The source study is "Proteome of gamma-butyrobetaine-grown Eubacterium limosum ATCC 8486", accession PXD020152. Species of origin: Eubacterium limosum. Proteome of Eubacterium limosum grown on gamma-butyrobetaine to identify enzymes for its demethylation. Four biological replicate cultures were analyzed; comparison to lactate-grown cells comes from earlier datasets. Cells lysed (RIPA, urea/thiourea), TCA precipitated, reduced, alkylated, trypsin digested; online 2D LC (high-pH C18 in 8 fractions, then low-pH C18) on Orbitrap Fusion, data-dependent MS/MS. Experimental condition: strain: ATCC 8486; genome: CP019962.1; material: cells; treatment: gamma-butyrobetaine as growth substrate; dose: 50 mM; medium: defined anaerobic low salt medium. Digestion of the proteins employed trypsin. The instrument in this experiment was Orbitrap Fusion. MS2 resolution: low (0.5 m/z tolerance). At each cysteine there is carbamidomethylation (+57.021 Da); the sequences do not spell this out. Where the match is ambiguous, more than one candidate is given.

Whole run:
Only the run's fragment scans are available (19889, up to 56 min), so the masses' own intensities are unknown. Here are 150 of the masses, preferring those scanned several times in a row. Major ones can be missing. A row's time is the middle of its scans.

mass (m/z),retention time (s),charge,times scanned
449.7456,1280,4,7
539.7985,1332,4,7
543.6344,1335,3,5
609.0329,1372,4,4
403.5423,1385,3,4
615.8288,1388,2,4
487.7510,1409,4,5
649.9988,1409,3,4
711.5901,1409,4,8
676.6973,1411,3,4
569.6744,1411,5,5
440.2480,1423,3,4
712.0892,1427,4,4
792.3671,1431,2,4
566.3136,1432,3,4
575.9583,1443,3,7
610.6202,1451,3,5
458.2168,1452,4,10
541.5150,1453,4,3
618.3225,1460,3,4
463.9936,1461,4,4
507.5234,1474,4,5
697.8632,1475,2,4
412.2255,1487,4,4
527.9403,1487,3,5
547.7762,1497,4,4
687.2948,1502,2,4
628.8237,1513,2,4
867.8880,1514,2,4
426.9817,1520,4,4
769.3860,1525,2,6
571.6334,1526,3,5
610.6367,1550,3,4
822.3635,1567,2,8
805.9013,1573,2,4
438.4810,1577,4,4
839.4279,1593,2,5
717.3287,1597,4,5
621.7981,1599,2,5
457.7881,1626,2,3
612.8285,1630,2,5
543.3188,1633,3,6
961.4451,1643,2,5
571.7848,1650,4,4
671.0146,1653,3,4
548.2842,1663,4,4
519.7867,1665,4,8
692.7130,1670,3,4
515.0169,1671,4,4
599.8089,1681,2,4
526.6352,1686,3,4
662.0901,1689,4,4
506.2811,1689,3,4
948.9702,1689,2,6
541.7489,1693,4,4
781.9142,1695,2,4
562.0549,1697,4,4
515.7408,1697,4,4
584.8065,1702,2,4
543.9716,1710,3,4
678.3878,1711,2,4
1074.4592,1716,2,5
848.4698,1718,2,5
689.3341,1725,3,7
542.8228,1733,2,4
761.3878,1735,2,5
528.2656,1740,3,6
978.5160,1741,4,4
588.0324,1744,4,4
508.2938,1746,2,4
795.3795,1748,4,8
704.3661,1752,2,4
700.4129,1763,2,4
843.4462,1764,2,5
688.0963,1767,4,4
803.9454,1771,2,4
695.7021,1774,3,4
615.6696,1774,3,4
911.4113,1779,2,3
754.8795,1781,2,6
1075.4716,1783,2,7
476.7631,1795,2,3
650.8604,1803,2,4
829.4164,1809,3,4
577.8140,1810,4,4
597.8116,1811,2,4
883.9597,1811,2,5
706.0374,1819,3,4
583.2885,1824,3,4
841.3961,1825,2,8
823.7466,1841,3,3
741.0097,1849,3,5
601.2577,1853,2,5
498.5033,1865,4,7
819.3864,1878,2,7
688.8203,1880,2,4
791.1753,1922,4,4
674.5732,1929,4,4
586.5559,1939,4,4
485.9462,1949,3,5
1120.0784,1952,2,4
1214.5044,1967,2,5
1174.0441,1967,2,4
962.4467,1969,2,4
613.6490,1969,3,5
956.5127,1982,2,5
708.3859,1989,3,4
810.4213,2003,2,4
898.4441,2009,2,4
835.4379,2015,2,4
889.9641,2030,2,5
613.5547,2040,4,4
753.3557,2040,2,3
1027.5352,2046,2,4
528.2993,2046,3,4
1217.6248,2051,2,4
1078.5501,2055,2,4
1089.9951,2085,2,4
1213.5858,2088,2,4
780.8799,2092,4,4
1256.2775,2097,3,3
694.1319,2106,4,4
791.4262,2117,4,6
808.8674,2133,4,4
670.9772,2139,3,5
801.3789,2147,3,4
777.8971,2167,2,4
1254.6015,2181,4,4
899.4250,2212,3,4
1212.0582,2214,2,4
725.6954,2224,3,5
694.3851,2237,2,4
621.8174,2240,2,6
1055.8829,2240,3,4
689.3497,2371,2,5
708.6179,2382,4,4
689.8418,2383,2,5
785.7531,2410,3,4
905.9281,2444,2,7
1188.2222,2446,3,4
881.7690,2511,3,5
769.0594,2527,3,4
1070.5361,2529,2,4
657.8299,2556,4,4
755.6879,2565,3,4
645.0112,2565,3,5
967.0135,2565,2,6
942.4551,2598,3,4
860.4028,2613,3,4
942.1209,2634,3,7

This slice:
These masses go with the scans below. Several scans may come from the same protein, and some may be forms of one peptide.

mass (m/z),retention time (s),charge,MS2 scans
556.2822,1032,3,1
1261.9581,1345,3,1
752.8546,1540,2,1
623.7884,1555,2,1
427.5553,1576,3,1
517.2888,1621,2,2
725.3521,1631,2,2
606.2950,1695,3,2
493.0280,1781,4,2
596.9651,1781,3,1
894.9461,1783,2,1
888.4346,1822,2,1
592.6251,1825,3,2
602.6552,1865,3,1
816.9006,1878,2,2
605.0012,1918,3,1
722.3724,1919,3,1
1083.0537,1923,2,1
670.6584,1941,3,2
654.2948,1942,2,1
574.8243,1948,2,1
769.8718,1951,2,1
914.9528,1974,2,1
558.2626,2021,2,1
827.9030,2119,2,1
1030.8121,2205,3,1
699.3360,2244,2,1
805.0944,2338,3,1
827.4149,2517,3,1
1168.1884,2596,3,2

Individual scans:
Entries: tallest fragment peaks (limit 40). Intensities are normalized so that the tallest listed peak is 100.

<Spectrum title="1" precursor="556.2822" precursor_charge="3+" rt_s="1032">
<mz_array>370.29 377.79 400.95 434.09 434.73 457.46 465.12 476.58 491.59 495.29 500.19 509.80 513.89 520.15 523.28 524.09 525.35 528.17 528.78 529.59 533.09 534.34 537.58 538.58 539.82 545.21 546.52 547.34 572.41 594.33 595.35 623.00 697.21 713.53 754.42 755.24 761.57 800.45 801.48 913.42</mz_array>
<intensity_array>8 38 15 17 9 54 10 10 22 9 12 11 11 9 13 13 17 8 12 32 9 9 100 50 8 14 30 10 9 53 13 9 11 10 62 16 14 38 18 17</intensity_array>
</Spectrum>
Fragment annotation: 370.29: b3, 377.79: y6^2+, 400.95: b7^2+, 434.09: y7^2+, 457.46: b8^2+, 537.58: b9^2+, 572.41: b5, 594.33: y5, 595.35: y5 13C, 623.00: b11^2+, 713.53: y12^2+, 754.42: y6, 755.24: y6 13C, 800.45: b7, 801.48: b7 13C, 913.42: b8
Match: KLQMALDICGNFEK (very strong)

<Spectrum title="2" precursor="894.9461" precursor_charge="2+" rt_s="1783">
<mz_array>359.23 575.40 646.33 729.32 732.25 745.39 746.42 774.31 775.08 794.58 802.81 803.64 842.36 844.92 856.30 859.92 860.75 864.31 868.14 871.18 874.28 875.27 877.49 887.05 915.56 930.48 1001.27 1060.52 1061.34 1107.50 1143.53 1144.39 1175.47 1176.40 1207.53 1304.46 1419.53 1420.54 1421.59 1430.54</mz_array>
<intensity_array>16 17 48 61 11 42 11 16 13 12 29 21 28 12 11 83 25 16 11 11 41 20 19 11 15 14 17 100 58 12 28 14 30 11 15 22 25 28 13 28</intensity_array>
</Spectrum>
Fragment annotation: 359.23: y3, 575.40: y5, 646.33: y6, 729.32: b7, 745.39: y7, 746.42: y7 13C, 774.31: y13^2+, 802.81: y14^2+, 859.92: y15^2+, 874.28: y8, 875.27: y8 13C, 915.56: b8, 1060.52: y9, 1061.34: y9 13C, 1143.53: b10, 1144.39: b10 13C, 1175.47: y10, 1176.40: y10 13C, 1304.46: y11, 1419.53: y12, 1430.54: b13
Match: AIGKDEDWEVATDALR (very strong)

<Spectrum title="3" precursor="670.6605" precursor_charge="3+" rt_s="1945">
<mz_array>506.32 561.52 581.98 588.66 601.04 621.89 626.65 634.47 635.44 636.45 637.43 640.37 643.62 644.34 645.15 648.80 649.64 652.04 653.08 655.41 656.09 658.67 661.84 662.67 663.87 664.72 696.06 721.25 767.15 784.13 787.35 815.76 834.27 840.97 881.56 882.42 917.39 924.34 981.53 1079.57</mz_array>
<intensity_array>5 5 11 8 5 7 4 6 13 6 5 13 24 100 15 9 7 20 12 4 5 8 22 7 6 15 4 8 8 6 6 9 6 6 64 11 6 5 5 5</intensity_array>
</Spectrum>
Fragment annotation: 588.66: b10^2+, 652.04: y11^2+, 664.72: precursor-H2O^3+, 696.06: b12^2+, 721.25: y6, 767.15: y13^2+, 881.56: y15^2+, 981.53: y8
Match: TFTQDDAHIFLTMDQVK (very strong)

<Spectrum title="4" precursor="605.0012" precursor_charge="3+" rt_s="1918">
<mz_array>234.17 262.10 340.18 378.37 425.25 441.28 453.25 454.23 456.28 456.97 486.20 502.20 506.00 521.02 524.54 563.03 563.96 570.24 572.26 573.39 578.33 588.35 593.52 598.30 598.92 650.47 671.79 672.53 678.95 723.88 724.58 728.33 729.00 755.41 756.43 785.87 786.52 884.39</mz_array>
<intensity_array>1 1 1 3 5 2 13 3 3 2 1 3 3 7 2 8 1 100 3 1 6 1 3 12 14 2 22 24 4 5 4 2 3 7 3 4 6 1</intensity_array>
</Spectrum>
Fragment annotation: 378.37: y7^2+, 453.25: b4-H2O, 456.28: y8^2+, 506.00: y9^2+, 563.03: y10^2+, 570.24: b10-NH3^2+, 578.33: b10^2+, 598.30: y11^2+, 671.79: y12^2+ or b12^2+, 728.33: y13^2+, 755.41: y7, 756.43: y7 13C, 785.87: y14^2+
Match: ELDLFANVRPVSVPEK (very strong)

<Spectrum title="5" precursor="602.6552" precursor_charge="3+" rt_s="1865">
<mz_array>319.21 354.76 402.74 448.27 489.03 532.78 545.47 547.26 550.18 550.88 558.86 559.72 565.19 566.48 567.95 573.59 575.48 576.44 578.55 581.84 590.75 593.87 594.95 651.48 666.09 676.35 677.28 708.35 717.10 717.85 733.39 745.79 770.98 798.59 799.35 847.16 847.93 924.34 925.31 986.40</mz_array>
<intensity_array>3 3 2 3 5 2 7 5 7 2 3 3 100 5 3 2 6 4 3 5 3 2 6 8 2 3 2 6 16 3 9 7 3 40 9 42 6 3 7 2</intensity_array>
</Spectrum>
Fragment annotation: 319.21: y3, 448.27: y4, 545.47: y10^2+, 547.26: y5, 565.19: y15^3+, 594.95: y11^2+, 651.48: y12^2+, 676.35: y6, 717.10: y13^2+, 798.59: y14^2+, 847.16: y15^2+
Match: IPYMLVIGDKEVESGR (very strong)

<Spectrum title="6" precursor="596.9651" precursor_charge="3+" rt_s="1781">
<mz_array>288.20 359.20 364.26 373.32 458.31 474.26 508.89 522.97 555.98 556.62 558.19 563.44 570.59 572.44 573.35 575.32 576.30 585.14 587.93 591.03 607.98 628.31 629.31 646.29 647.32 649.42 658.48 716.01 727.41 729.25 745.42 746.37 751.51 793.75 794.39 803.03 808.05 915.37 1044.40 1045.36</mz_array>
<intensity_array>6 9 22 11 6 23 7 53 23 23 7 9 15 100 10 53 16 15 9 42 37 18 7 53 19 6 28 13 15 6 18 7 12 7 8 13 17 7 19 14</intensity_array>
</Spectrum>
The same neutral mass as scan 2, at another charge and at about the same time. Shared peaks include that scan's b7, b8, y3, y5, y6, y7 and y14^2+.
Fragment annotation: 288.20: y2, 359.20: y3, 373.32: y7^2+, 458.31: b8^2+, 474.26: y4, 522.97: b9^2+, 558.19: y5-NH3, 563.44: b10-H2O^2+, 572.44: b10^2+, 575.32: y5, 576.30: y5 13C, 591.03: precursor-H2O^3+, 607.98: b11^2+, 628.31: y6-H2O, 646.29: y6, 647.32: y6 13C, 649.42: b12-H2O^2+, 658.48: b12^2+, 716.01: b13^2+, 727.41: y7-H2O, 729.25: b7, 745.42: y7, 746.37: y7 13C, 751.51: b14^2+, 803.03: y14^2+, 808.05: b15^2+, 915.37: b8, 1044.40: b9, 1045.36: b9 13C
Match: AIGKDEDWEVATDALR (very strong)

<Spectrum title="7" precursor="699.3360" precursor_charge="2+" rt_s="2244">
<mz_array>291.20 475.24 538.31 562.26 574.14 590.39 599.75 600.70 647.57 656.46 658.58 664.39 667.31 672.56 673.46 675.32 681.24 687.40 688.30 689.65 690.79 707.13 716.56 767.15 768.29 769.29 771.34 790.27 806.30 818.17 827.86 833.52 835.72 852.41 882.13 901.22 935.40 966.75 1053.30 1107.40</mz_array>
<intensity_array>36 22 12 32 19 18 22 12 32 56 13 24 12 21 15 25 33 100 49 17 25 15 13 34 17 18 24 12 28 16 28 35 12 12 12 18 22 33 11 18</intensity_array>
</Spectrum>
Fragment annotation: 291.20: y3, 475.24: y5, 562.26: y6, 574.14: b5-H2O, 675.32: y7, 806.30: y8, 818.17: b7-H2O, 935.40: y9, 1107.40: b10
Match: EDAFEMLSALSGK (very strong)

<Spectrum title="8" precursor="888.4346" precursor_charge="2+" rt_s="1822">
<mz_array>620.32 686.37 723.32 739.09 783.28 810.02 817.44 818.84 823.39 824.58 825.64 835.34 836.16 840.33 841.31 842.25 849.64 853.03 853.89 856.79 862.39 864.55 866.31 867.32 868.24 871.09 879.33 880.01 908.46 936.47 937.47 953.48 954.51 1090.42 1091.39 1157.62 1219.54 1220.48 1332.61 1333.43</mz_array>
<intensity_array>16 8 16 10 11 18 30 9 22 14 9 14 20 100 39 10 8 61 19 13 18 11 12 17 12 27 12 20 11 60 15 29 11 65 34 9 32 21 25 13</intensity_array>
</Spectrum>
Fragment annotation: 620.32: y5, 686.37: b7, 723.32: y12^2+, 783.28: y6, 817.44: y14^2+, 823.39: b8, 824.58: b8 13C, 840.33: y7, 841.31: y7 13C, 853.03: y15^2+, 879.33: precursor-H2O^2+, 908.46: a9, 936.47: b9, 937.47: b9 13C, 953.48: y8, 954.51: y8 13C, 1090.42: y9, 1091.39: y9 13C, 1219.54: y10, 1220.48: y10 13C, 1332.61: y11, 1333.43: y11 13C
Match: AAGMLLEHIGYMNEAR (very strong)

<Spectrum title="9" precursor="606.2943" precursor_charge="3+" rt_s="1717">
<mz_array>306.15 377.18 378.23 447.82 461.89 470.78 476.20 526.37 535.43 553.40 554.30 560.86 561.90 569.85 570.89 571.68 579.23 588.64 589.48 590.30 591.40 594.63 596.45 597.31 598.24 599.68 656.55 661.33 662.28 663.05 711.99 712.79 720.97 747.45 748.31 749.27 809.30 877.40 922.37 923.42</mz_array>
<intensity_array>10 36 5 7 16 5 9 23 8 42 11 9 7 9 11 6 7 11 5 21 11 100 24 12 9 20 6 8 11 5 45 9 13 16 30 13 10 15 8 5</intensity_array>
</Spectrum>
Fragment annotation: 306.15: y2, 377.18: y3, 378.23: y3 13C, 461.89: b8-H2O^2+, 470.78: b8^2+, 476.20: y4, 526.37: b9-H2O^2+, 535.43: b9^2+, 569.85: b10-H2O^2+, 579.23: b10^2+, 590.30: y5, 661.33: y6, 662.28: b12-H2O^2+, 711.99: b13-H2O^2+, 720.97: b13^2+, 747.45: b14-H2O^2+, 748.31: y7, 749.27: y7 13C, 809.30: b7-H2O, 877.40: y8
Match: EGDKWPNIESANVAMR (strong)

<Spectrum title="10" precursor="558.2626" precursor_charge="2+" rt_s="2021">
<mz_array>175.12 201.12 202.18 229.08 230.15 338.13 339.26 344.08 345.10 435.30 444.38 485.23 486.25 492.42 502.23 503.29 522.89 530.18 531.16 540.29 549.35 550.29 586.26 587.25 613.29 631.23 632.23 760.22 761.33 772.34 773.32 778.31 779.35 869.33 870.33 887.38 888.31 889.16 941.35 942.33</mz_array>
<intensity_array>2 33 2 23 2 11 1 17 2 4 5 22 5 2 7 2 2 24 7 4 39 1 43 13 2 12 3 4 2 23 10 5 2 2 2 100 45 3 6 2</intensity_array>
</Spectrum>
Fragment annotation: 175.12: y1, 201.12: a2, 229.08: b2, 338.13: y2, 344.08: b3, 435.30: y6-H2O^2+, 444.38: y6^2+, 485.23: y3, 486.25: y3 13C, 502.23: a4, 530.18: b4, 531.16: b4 13C, 549.35: precursor-H2O^2+, 586.26: y4, 587.25: y4 13C, 613.29: b5-H2O, 631.23: b5, 632.23: b5 13C, 760.22: b6-H2O, 772.34: y5, 773.32: y5 13C, 778.31: b6, 779.35: b6 13C, 869.33: y6-H2O, 887.38: y6, 888.31: y6 13C, 941.35: b7, 942.33: b7 13C
Match: DIDWTFYR (very strong)

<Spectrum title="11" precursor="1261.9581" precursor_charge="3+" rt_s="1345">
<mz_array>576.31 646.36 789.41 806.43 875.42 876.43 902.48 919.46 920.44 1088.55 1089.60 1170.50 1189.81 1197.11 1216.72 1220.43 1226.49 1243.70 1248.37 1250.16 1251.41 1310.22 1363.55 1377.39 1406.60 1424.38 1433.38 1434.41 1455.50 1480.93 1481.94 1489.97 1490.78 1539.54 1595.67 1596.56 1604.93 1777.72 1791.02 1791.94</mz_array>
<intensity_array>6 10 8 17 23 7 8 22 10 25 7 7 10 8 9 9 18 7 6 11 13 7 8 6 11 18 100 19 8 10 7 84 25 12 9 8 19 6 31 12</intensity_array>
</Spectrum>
Fragment annotation: 576.31: b5, 646.36: y7, 789.41: b7-NH3, 806.43: b7, 875.42: y10, 876.43: y10 13C, 902.48: b8-NH3, 919.46: b8, 920.44: b8 13C, 1088.55: y13, 1089.60: y13 13C, 1189.81: y25^2+, 1216.72: y14, 1243.70: b11, 1363.55: y15, 1377.39: b25^2+, 1406.60: b12, 1424.38: y29-H2O^2+, 1433.38: y29^2+, 1455.50: b27^2+, 1480.93: y30-H2O^2+, 1489.97: y30^2+, 1539.54: y31^2+, 1604.93: y32^2+, 1791.02: b35^2+
Match: SQFNVMVLPNLYGDILTDEAAEFQGGVGTAGSANIGK (strong)

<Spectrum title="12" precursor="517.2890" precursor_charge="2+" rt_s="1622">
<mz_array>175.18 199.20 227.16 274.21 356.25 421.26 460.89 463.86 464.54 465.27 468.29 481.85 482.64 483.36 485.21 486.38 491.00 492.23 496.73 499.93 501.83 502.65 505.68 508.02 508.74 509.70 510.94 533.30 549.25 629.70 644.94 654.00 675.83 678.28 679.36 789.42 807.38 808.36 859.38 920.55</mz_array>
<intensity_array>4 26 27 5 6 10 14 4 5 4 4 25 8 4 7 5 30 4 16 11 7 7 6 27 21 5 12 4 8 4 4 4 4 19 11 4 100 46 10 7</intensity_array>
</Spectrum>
Fragment annotation: 175.18: y1, 199.20: a2, 227.16: b2, 274.21: y2, 356.25: b3, 421.26: y3, 460.89: y7^2+, 485.21: b4, 508.02: precursor-H2O^2+, 549.25: y4, 678.28: y5, 679.36: y5 13C, 789.42: y6-H2O, 807.38: y6, 808.36: y6 13C, 859.38: b7, 920.55: y7
Match: ILEEQFVR (very strong)

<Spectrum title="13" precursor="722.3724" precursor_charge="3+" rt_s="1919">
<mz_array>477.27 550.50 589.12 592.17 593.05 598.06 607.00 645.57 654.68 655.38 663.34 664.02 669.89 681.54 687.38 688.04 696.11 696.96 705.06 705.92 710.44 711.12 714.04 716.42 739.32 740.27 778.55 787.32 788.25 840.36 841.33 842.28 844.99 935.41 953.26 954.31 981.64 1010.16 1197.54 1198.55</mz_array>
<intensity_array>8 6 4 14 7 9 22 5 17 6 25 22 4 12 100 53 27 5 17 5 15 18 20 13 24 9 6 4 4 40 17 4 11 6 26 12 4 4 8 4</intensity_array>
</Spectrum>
Fragment annotation: 477.27: y5, 550.50: b10^2+, 592.17: y6, 593.05: y6 13C, 598.06: b11-H2O^2+, 607.00: b11^2+, 663.34: b12^2+, 705.06: b13-H2O^2+, 714.04: b13^2+, 716.42: precursor-H2O^3+, 739.32: y7, 740.27: y7 13C, 778.55: b14-H2O^2+, 787.32: b14^2+, 840.36: y8, 841.33: y8 13C, 844.99: b15^2+, 935.41: y9-H2O, 953.26: b17^2+ or y9, 981.64: b18^2+
Match: KPITEDSTLNLLTFDSEGGK (strong)

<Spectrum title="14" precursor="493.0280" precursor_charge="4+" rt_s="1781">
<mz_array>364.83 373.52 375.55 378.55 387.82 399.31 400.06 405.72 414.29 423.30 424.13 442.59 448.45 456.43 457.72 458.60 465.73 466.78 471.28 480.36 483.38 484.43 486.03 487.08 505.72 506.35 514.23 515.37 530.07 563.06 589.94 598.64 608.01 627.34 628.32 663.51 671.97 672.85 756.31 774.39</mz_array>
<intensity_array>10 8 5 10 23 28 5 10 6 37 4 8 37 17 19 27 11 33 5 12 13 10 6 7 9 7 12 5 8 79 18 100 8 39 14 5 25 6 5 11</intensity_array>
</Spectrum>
Compared with scan 4, the neutral mass is about 156.10 Da heavier. The peaks in common include scan 4's y8^2+, y9^2+, y10^2+ and y11^2+.
Fragment annotation: 387.82: b6^2+, 399.31: b3, 405.72: b10^3+, 423.30: b7^2+, 448.45: y12^3+, 456.43: y8^2+, 480.36: b8^2+, 505.72: y9^2+, 514.23: b4, 515.37: b4 13C, 530.07: b9^2+, 563.06: y10^2+, 598.64: y11^2+, 608.01: b10^2+, 627.34: b5, 628.32: b5 13C, 671.97: y12^2+, 756.31: b6-H2O, 774.39: b6
Match: RELDLFANVRPVSVPEK (very strong)

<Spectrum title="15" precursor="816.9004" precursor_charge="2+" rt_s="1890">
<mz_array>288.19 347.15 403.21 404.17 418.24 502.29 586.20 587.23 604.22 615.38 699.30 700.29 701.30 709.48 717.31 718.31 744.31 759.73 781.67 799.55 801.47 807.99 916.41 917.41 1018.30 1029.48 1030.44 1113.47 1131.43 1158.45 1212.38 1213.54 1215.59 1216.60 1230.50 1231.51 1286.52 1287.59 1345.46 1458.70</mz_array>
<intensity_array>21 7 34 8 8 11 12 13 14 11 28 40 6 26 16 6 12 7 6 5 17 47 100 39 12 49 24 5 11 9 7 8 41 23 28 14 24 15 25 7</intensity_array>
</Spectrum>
Fragment annotation: 288.19: y2, 347.15: b3, 403.21: y3, 404.17: y3 13C, 418.24: b4, 502.29: y4, 586.20: b6-H2O, 587.23: b6-NH3, 604.22: b6, 615.38: y5, 699.30: b7-H2O, 700.29: b7-NH3 or y13-H2O^2+, 709.48: y13^2+, 717.31: b7, 718.31: b7 13C, 744.31: y6, 759.73: y14^2+, 801.47: y7, 807.99: precursor-H2O^2+, 916.41: y8, 917.41: y8 13C, 1018.30: b10, 1029.48: y9, 1030.44: y9 13C, 1113.47: b11-H2O, 1131.43: b11, 1158.45: y10, 1212.38: b12-H2O, 1213.54: b12-NH3, 1215.59: y11, 1216.60: y11 13C, 1230.50: b12, 1231.51: b12 13C, 1286.52: y12, 1287.59: y12 13C, 1345.46: b13, 1458.70: b14
Match: NTMAGELN(deam)GELVDIR (very strong)

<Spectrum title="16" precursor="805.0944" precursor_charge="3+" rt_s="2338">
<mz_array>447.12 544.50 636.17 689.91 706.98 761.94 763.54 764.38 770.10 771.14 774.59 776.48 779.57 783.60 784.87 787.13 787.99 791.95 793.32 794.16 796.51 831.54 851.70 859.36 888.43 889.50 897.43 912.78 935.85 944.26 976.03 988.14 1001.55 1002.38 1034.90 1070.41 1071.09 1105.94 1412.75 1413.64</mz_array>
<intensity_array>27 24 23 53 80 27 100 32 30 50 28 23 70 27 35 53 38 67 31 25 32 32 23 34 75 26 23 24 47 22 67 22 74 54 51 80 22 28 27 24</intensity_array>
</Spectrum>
Fragment annotation: 544.50: y6, 706.98: b13^2+, 763.54: b14^2+, 791.95: b15^2+, 831.54: y9, 851.70: y17^2+, 859.36: b8, 888.43: y10, 889.50: y10 13C, 935.85: b18^2+, 976.03: b19-H2O^2+, 1001.55: y11, 1002.38: y11 13C, 1034.90: b20^2+, 1070.41: b21^2+, 1105.94: b22^2+, 1412.75: b13, 1413.64: b13 13C
Match: AQLAAEQFPDDLIIGADTVVAAGK (strong)

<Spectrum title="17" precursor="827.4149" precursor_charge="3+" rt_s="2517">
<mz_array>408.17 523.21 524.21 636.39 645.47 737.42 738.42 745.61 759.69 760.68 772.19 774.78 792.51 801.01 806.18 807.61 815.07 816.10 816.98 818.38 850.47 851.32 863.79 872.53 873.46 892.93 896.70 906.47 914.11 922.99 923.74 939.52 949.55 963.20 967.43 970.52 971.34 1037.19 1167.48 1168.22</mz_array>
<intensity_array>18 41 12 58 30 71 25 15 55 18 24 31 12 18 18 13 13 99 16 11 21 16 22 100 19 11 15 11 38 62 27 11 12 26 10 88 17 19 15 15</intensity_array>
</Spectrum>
Fragment annotation: 408.17: y3, 523.21: y4, 524.21: y4 13C, 636.39: y5, 645.47: b11^2+, 737.42: y6, 738.42: y6 13C, 759.69: b13^2+, 816.10: b14^2+, 850.47: y7, 872.53: b15^2+, 914.11: b16-H2O^2+, 922.99: b16^2+, 970.52: b17-H2O^2+, 1037.19: b18^2+, 1167.48: b20^2+
Match: DIEEAISEMDRVELLTIDNFK (strong)

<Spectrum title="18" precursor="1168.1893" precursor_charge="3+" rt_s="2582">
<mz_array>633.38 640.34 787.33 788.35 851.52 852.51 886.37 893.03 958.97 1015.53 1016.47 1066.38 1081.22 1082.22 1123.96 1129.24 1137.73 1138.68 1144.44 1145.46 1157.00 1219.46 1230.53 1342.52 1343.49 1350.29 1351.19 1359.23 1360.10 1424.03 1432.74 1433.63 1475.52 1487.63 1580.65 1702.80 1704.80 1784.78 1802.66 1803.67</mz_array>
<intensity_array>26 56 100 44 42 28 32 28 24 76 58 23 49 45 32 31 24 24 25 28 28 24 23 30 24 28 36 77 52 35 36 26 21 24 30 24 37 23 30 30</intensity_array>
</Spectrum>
Fragment annotation: 640.34: y5, 787.33: y6, 788.35: y6 13C, 851.52: y14^2+, 886.37: y7, 1015.53: y8 or y17^2+, 1066.38: b11, 1081.22: y18^2+, 1123.96: b21^2+, 1137.73: y19^2+, 1144.44: y9, 1219.46: y20^2+, 1342.52: b13, 1343.49: b13 13C, 1784.78: b17-NH3
Match: DTGATGAEYAEYLMNTLSQDNLEEVFN(deam)SYQK (weak); alternatively DTGATGAEYAEYLMNTLSQDNLEEVFNSYQ(deam)K (very weak)

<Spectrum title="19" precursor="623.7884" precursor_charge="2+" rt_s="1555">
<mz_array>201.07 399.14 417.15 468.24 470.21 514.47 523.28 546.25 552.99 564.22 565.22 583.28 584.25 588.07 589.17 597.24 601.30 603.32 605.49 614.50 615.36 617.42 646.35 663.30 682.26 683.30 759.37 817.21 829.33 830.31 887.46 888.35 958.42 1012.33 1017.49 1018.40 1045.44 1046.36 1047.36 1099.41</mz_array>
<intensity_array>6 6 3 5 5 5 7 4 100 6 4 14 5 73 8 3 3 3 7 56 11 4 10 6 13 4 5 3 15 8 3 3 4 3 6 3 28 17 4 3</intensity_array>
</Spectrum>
Fragment annotation: 201.07: b2, 399.14: b4-H2O, 417.15: b4, 468.24: y4, 523.28: y9^2+, 546.25: b5-H2O, 564.22: b5, 583.28: y5, 584.25: y5 13C, 588.07: y10^2+, 614.50: precursor-H2O^2+, 663.30: b6, 682.26: y6, 683.30: y6 13C, 829.33: y7, 830.31: y7 13C, 958.42: y8, 1012.33: b9, 1045.44: y9, 1046.36: y9 13C, 1099.41: b10
Match: AESEFVDYASK via the M+1 peak (very strong)

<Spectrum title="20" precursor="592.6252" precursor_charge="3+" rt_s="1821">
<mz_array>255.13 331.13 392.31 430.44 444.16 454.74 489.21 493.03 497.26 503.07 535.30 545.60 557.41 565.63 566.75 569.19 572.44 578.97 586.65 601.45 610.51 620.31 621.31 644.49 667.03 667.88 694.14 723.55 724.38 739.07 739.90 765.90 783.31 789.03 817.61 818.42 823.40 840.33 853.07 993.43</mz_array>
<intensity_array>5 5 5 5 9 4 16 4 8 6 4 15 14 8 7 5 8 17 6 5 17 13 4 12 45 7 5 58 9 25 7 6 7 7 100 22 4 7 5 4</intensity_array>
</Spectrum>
Same neutral mass as scan 8, in a different charge state and at about the same time. Recurring here: scan 8's b8, y5, y6, y7, y12^2+, y14^2+ and y15^2+.
Fragment annotation: 331.13: b4, 392.31: y6^2+, 444.16: b5, 489.21: y4, 497.26: b10^2+, 545.60: y9^2+ or y14^3+, 557.41: b6, 578.97: b11^2+, 610.51: y10^2+, 620.31: y5, 621.31: y5 13C, 644.49: b12^2+, 667.03: y11^2+, 723.55: y12^2+, 765.90: b14^2+, 783.31: y6, 789.03: y13^2+, 817.61: y14^2+, 823.40: b8, 840.33: y7, 853.07: y15^2+, 993.43: b10
Match: AAGMLLEHIGYMNEAR (very strong)

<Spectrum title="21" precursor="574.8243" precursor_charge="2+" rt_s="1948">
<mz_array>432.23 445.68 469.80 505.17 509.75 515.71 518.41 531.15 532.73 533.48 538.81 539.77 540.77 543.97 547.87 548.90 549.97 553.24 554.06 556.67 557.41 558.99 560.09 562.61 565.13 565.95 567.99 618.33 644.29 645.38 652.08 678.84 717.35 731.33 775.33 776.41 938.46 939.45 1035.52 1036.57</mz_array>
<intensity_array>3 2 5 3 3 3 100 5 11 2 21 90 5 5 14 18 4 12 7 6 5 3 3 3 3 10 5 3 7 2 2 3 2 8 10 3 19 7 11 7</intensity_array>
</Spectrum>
Fragment annotation: 432.23: y4, 469.80: y8^2+, 505.17: b4, 518.41: y9^2+, 531.15: y5, 565.95: precursor-H2O^2+, 618.33: b5, 644.29: y6, 645.38: y6 13C, 717.35: b6, 775.33: y7, 776.41: y7 13C, 938.46: y8, 939.45: y8 13C, 1035.52: y9, 1036.57: y9 13C
Match: IPYMLVIGDK (very strong)

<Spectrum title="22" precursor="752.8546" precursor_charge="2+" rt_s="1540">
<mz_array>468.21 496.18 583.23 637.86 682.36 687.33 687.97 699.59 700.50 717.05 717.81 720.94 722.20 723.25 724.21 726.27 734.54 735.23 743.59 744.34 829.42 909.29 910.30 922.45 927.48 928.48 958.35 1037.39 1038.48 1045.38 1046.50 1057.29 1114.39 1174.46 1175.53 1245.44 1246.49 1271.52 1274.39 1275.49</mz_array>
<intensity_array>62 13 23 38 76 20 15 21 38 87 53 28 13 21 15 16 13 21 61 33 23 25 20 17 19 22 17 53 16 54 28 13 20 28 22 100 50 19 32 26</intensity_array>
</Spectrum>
Fragment annotation: 468.21: y4, 583.23: y5, 682.36: y6, 687.33: y12^2+, 743.59: precursor-H2O^2+, 829.42: y7, 922.45: b8, 958.35: y8, 1037.39: b9, 1038.48: b9 13C, 1045.38: y9, 1046.50: y9 13C, 1174.46: y10, 1175.53: y10 13C, 1245.44: y11, 1246.49: y11 13C, 1271.52: b11
Match: MKAESEFVDYASK (very strong)

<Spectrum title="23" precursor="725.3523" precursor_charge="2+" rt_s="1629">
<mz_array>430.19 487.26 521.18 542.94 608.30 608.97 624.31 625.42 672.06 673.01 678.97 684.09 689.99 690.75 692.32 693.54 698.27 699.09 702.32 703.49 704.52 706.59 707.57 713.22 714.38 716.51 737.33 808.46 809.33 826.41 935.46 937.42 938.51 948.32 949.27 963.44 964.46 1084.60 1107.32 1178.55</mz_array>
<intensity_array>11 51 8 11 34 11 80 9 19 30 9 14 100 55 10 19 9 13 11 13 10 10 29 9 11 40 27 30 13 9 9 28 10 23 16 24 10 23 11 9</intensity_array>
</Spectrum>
Fragment annotation: 430.19: y4, 487.26: y5, 542.94: y10^2+, 608.30: y11^2+, 624.31: y6, 625.42: y6 13C, 713.22: b6, 716.51: precursor-H2O^2+, 737.33: y7, 808.46: y8, 809.33: y8 13C, 826.41: b7, 935.46: a8, 937.42: y9, 938.51: y9 13C, 963.44: b8, 964.46: b8 13C, 1084.60: y10, 1178.55: b11
Match: YAMFEAIHGSAPR (very strong)

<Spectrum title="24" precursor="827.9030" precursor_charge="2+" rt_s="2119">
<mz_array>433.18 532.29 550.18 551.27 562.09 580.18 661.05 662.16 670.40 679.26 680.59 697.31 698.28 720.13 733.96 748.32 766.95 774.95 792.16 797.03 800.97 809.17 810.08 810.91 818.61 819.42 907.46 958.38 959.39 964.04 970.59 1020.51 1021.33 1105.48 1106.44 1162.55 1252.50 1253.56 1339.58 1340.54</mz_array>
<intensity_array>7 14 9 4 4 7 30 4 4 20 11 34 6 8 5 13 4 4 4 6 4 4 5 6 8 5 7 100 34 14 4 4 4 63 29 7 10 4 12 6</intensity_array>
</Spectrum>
Fragment annotation: 532.29: y4, 550.18: b5, 551.27: b5 13C, 670.40: y11^2+, 679.26: b6-H2O, 697.31: b6, 698.28: b6 13C, 720.13: y12^2+, 748.32: y6, 818.61: precursor-H2O^2+, 907.46: b8, 958.38: y8, 959.39: y8 13C, 1105.48: y9, 1106.44: y9 13C, 1252.50: y10, 1253.56: y10 13C, 1339.58: y11, 1340.54: y11 13C
Match: TDVSFFPLSEDEIR (very strong)

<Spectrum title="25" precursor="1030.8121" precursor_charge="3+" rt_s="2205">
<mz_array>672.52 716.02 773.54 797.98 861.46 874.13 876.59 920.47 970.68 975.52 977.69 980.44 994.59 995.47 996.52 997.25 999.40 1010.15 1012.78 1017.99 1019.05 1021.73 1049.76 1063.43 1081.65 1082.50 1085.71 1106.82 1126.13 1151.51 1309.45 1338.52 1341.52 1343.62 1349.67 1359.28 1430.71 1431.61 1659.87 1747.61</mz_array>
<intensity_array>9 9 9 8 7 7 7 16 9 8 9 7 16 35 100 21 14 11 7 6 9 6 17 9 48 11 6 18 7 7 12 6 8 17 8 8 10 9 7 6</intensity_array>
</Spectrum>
Fragment annotation: nothing assigned
Match: no confident match

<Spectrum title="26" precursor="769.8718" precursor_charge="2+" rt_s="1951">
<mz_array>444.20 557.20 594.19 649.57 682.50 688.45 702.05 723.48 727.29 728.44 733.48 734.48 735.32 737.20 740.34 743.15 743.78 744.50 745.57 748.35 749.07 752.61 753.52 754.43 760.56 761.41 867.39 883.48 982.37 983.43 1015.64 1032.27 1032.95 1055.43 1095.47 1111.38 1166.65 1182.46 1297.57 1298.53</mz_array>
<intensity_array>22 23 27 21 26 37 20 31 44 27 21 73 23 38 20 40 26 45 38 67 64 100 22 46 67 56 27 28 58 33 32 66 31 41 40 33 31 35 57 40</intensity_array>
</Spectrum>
Relative to scan 1, this peptide measures about 128.10 Da lighter. Shared peaks include scan 1's y5 and y6. Moved by the same mass, divided by the ion's charge: that scan's b5 to 444.20 (b4 here), y12^2+ to 649.57 (y11^2+ here).
Fragment annotation: 444.20: b4, 557.20: b5, 594.19: y5, 649.57: y11^2+, 754.43: y6, 760.56: precursor-H2O^2+, 867.39: y7, 982.37: y8, 983.43: y8 13C, 1095.47: y9, 1166.65: y10, 1297.57: y11, 1298.53: y11 13C
Match: LQMALDICGNFEK (very strong)

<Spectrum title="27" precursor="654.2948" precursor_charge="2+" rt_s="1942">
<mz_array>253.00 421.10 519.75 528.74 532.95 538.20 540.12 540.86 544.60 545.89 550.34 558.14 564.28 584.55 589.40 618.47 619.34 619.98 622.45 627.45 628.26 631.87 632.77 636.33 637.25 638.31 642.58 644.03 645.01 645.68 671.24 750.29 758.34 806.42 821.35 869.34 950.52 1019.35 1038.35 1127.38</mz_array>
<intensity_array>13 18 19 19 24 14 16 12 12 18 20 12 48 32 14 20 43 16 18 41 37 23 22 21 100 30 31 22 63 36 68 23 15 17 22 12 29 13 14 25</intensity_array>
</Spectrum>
Fragment annotation: 421.10: y3, 540.12: b5-H2O or y9^2+, 550.34: y4, 558.14: b5, 637.25: y5, 638.31: y5 13C, 645.01: precursor-H2O^2+, 671.24: b6, 750.29: y6, 758.34: b7, 821.35: y7, 869.34: b8-H2O, 950.52: y8
Match: DIEEAISEMDR (very strong)

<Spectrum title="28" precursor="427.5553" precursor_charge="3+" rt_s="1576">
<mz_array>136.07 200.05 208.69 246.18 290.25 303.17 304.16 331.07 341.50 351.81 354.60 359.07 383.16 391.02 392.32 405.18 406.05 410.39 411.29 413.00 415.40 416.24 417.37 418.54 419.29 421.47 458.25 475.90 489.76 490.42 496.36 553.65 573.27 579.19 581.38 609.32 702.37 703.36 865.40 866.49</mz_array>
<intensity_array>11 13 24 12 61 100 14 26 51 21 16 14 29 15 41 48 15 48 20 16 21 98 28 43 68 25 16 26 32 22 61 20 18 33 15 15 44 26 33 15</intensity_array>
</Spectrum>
Fragment annotation: 136.07: Y immonium, 208.69: y3^2+, 290.25: y4^2+, 303.17: y2, 351.81: b6^2+, 354.60: y5^2+, 416.24: y3, 417.37: y3 13C, 458.25: b4, 489.76: b8^2+, 553.65: b9^2+, 573.27: b5, 579.19: y4, 702.37: b6, 703.36: b6 13C, 865.40: b7, 866.49: b7 13C
Match: KSELDEYLQR (very strong)

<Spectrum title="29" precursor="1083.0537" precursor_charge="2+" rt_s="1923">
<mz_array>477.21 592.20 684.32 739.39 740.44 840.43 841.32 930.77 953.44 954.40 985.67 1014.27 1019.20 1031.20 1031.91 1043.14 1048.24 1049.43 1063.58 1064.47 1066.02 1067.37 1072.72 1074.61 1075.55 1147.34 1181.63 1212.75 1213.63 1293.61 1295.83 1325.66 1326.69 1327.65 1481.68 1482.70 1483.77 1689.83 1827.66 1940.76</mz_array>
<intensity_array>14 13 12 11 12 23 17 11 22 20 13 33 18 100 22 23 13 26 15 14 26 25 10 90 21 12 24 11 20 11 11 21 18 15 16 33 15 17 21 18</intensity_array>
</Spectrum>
The same neutral mass as scan 13, at another charge and at about the same time. Recurring here: scan 13's y5, y6, y7 and y8.
Fragment annotation: 477.21: y5, 592.20: y6, 684.32: b6, 739.39: y7, 840.43: y8, 953.44: y9, 985.67: b9, 1019.20: y19^2+, 1049.43: y10-NH3, 1212.75: b11, 1293.61: y12, 1325.66: b12, 1326.69: b12 13C, 1481.68: y14
Match: KPITEDSTLNLLTFDSEGGK (strong)

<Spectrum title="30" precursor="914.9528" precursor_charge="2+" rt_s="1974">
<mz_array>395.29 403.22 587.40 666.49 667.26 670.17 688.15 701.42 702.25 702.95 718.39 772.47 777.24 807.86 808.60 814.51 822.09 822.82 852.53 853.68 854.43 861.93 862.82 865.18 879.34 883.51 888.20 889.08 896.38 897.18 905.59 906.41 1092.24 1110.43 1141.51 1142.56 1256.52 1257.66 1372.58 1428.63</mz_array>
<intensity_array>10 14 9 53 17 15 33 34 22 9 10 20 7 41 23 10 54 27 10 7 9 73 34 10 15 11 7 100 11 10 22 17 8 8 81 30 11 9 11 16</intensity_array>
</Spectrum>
Fragment annotation: 403.22: y3, 587.40: y5, 670.17: b7-H2O, 688.15: b7, 701.42: y6, 772.47: y14^2+, 807.86: y15^2+, 814.51: y7, 896.38: b9-H2O, 1110.43: b11-H2O, 1141.51: y10, 1142.56: y10 13C, 1256.52: y11, 1257.66: y11 13C, 1428.63: y13
Match: LTAN(deam)GDDPETINALLDR (strong)

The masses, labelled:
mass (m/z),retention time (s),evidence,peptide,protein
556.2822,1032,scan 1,KLQMALDICGNFEK,Isocitrate dehydrogenase (A0AAC9W3J3)
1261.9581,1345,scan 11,SQFNVMVLPNLYGDILTDEAAEFQGGVGTAGSANIGK,Isocitrate dehydrogenase (A0AAC9W3J3)
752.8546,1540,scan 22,MKAESEFVDYASK,Isocitrate dehydrogenase (A0AAC9W3J3)
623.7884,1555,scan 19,AESEFVDYASK via the M+1 peak,Isocitrate dehydrogenase (A0AAC9W3J3)
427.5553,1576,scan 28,KSELDEYLQR,thrS
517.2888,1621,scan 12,ILEEQFVR,Isocitrate dehydrogenase (A0AAC9W3J3)
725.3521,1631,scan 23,YAMFEAIHGSAPR,Isocitrate dehydrogenase (A0AAC9W3J3)
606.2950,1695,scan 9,EGDKWPNIESANVAMR,Isocitrate dehydrogenase (A0AAC9W3J3)
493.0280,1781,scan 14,RELDLFANVRPVSVPEK,Isocitrate dehydrogenase (A0AAC9W3J3)
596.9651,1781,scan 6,AIGKDEDWEVATDALR,thrS
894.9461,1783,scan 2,AIGKDEDWEVATDALR,thrS
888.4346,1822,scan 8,AAGMLLEHIGYMNEAR,Isocitrate dehydrogenase (A0AAC9W3J3)
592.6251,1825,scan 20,AAGMLLEHIGYMNEAR,Isocitrate dehydrogenase (A0AAC9W3J3)
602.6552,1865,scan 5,IPYMLVIGDKEVESGR,thrS
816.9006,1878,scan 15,NTMAGELN(deam)GELVDIR,thrS
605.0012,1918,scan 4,ELDLFANVRPVSVPEK,Isocitrate dehydrogenase (A0AAC9W3J3)
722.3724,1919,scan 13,KPITEDSTLNLLTFDSEGGK,thrS
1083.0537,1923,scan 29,KPITEDSTLNLLTFDSEGGK,thrS
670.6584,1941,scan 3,TFTQDDAHIFLTMDQVK,thrS
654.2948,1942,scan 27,DIEEAISEMDR,hemA
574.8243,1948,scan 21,IPYMLVIGDK,thrS
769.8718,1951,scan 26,LQMALDICGNFEK,Isocitrate dehydrogenase (A0AAC9W3J3)
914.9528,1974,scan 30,LTAN(deam)GDDPETINALLDR,cinA
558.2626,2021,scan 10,DIDWTFYR,Isocitrate dehydrogenase (A0AAC9W3J3)
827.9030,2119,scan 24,TDVSFFPLSEDEIR,dTTP/UTP pyrophosphatase (A0AAC9W2E4)
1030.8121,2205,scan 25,not assigned,-
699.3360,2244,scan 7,EDAFEMLSALSGK,dTTP/UTP pyrophosphatase (A0AAC9W2E4)
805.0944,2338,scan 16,AQLAAEQFPDDLIIGADTVVAAGK,dTTP/UTP pyrophosphatase (A0AAC9W2E4)
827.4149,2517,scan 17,DIEEAISEMDRVELLTIDNFK,hemA
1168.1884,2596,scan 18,DTGATGAEYAEYLMNTLSQDNLEEVFN(deam)SYQK (site uncertain),Isocitrate dehydrogenase (A0AAC9W3J3)

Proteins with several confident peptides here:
- Scans 1, 4, 8, 9, 10, 11, 12, 14, 18, 19, 20, 22, 23 and 26: 13 peptides of Isocitrate dehydrogenase (B2M23_14810, A0AAC9W3J3). These scans cover residues 19-26, 30-42, 124-164, 266-302, 304-316, 334-363 and 371-401 of its 401 residues.
- Scans 2, 3, 5, 6, 13, 15, 21, 28 and 29: 7 peptides of Threonine--tRNA ligase (thrS, A0AAC9QX79). These scans cover residues 33-67, 224-233, 376-392, 424-439 and 587-602 of its 637 residues.
- Scans 7, 16 and 24: 3 peptides of dTTP/UTP pyrophosphatase (B2M23_05620, A0AAC9W2E4). These scans cover residues 52-75, 85-97 and 121-134 of its 193 residues.
- Scans 17 and 27: 2 peptides of Glutamyl-tRNA reductase (hemA, A0AAC9QUW7). These scans cover residues 277-297 of its 418 residues.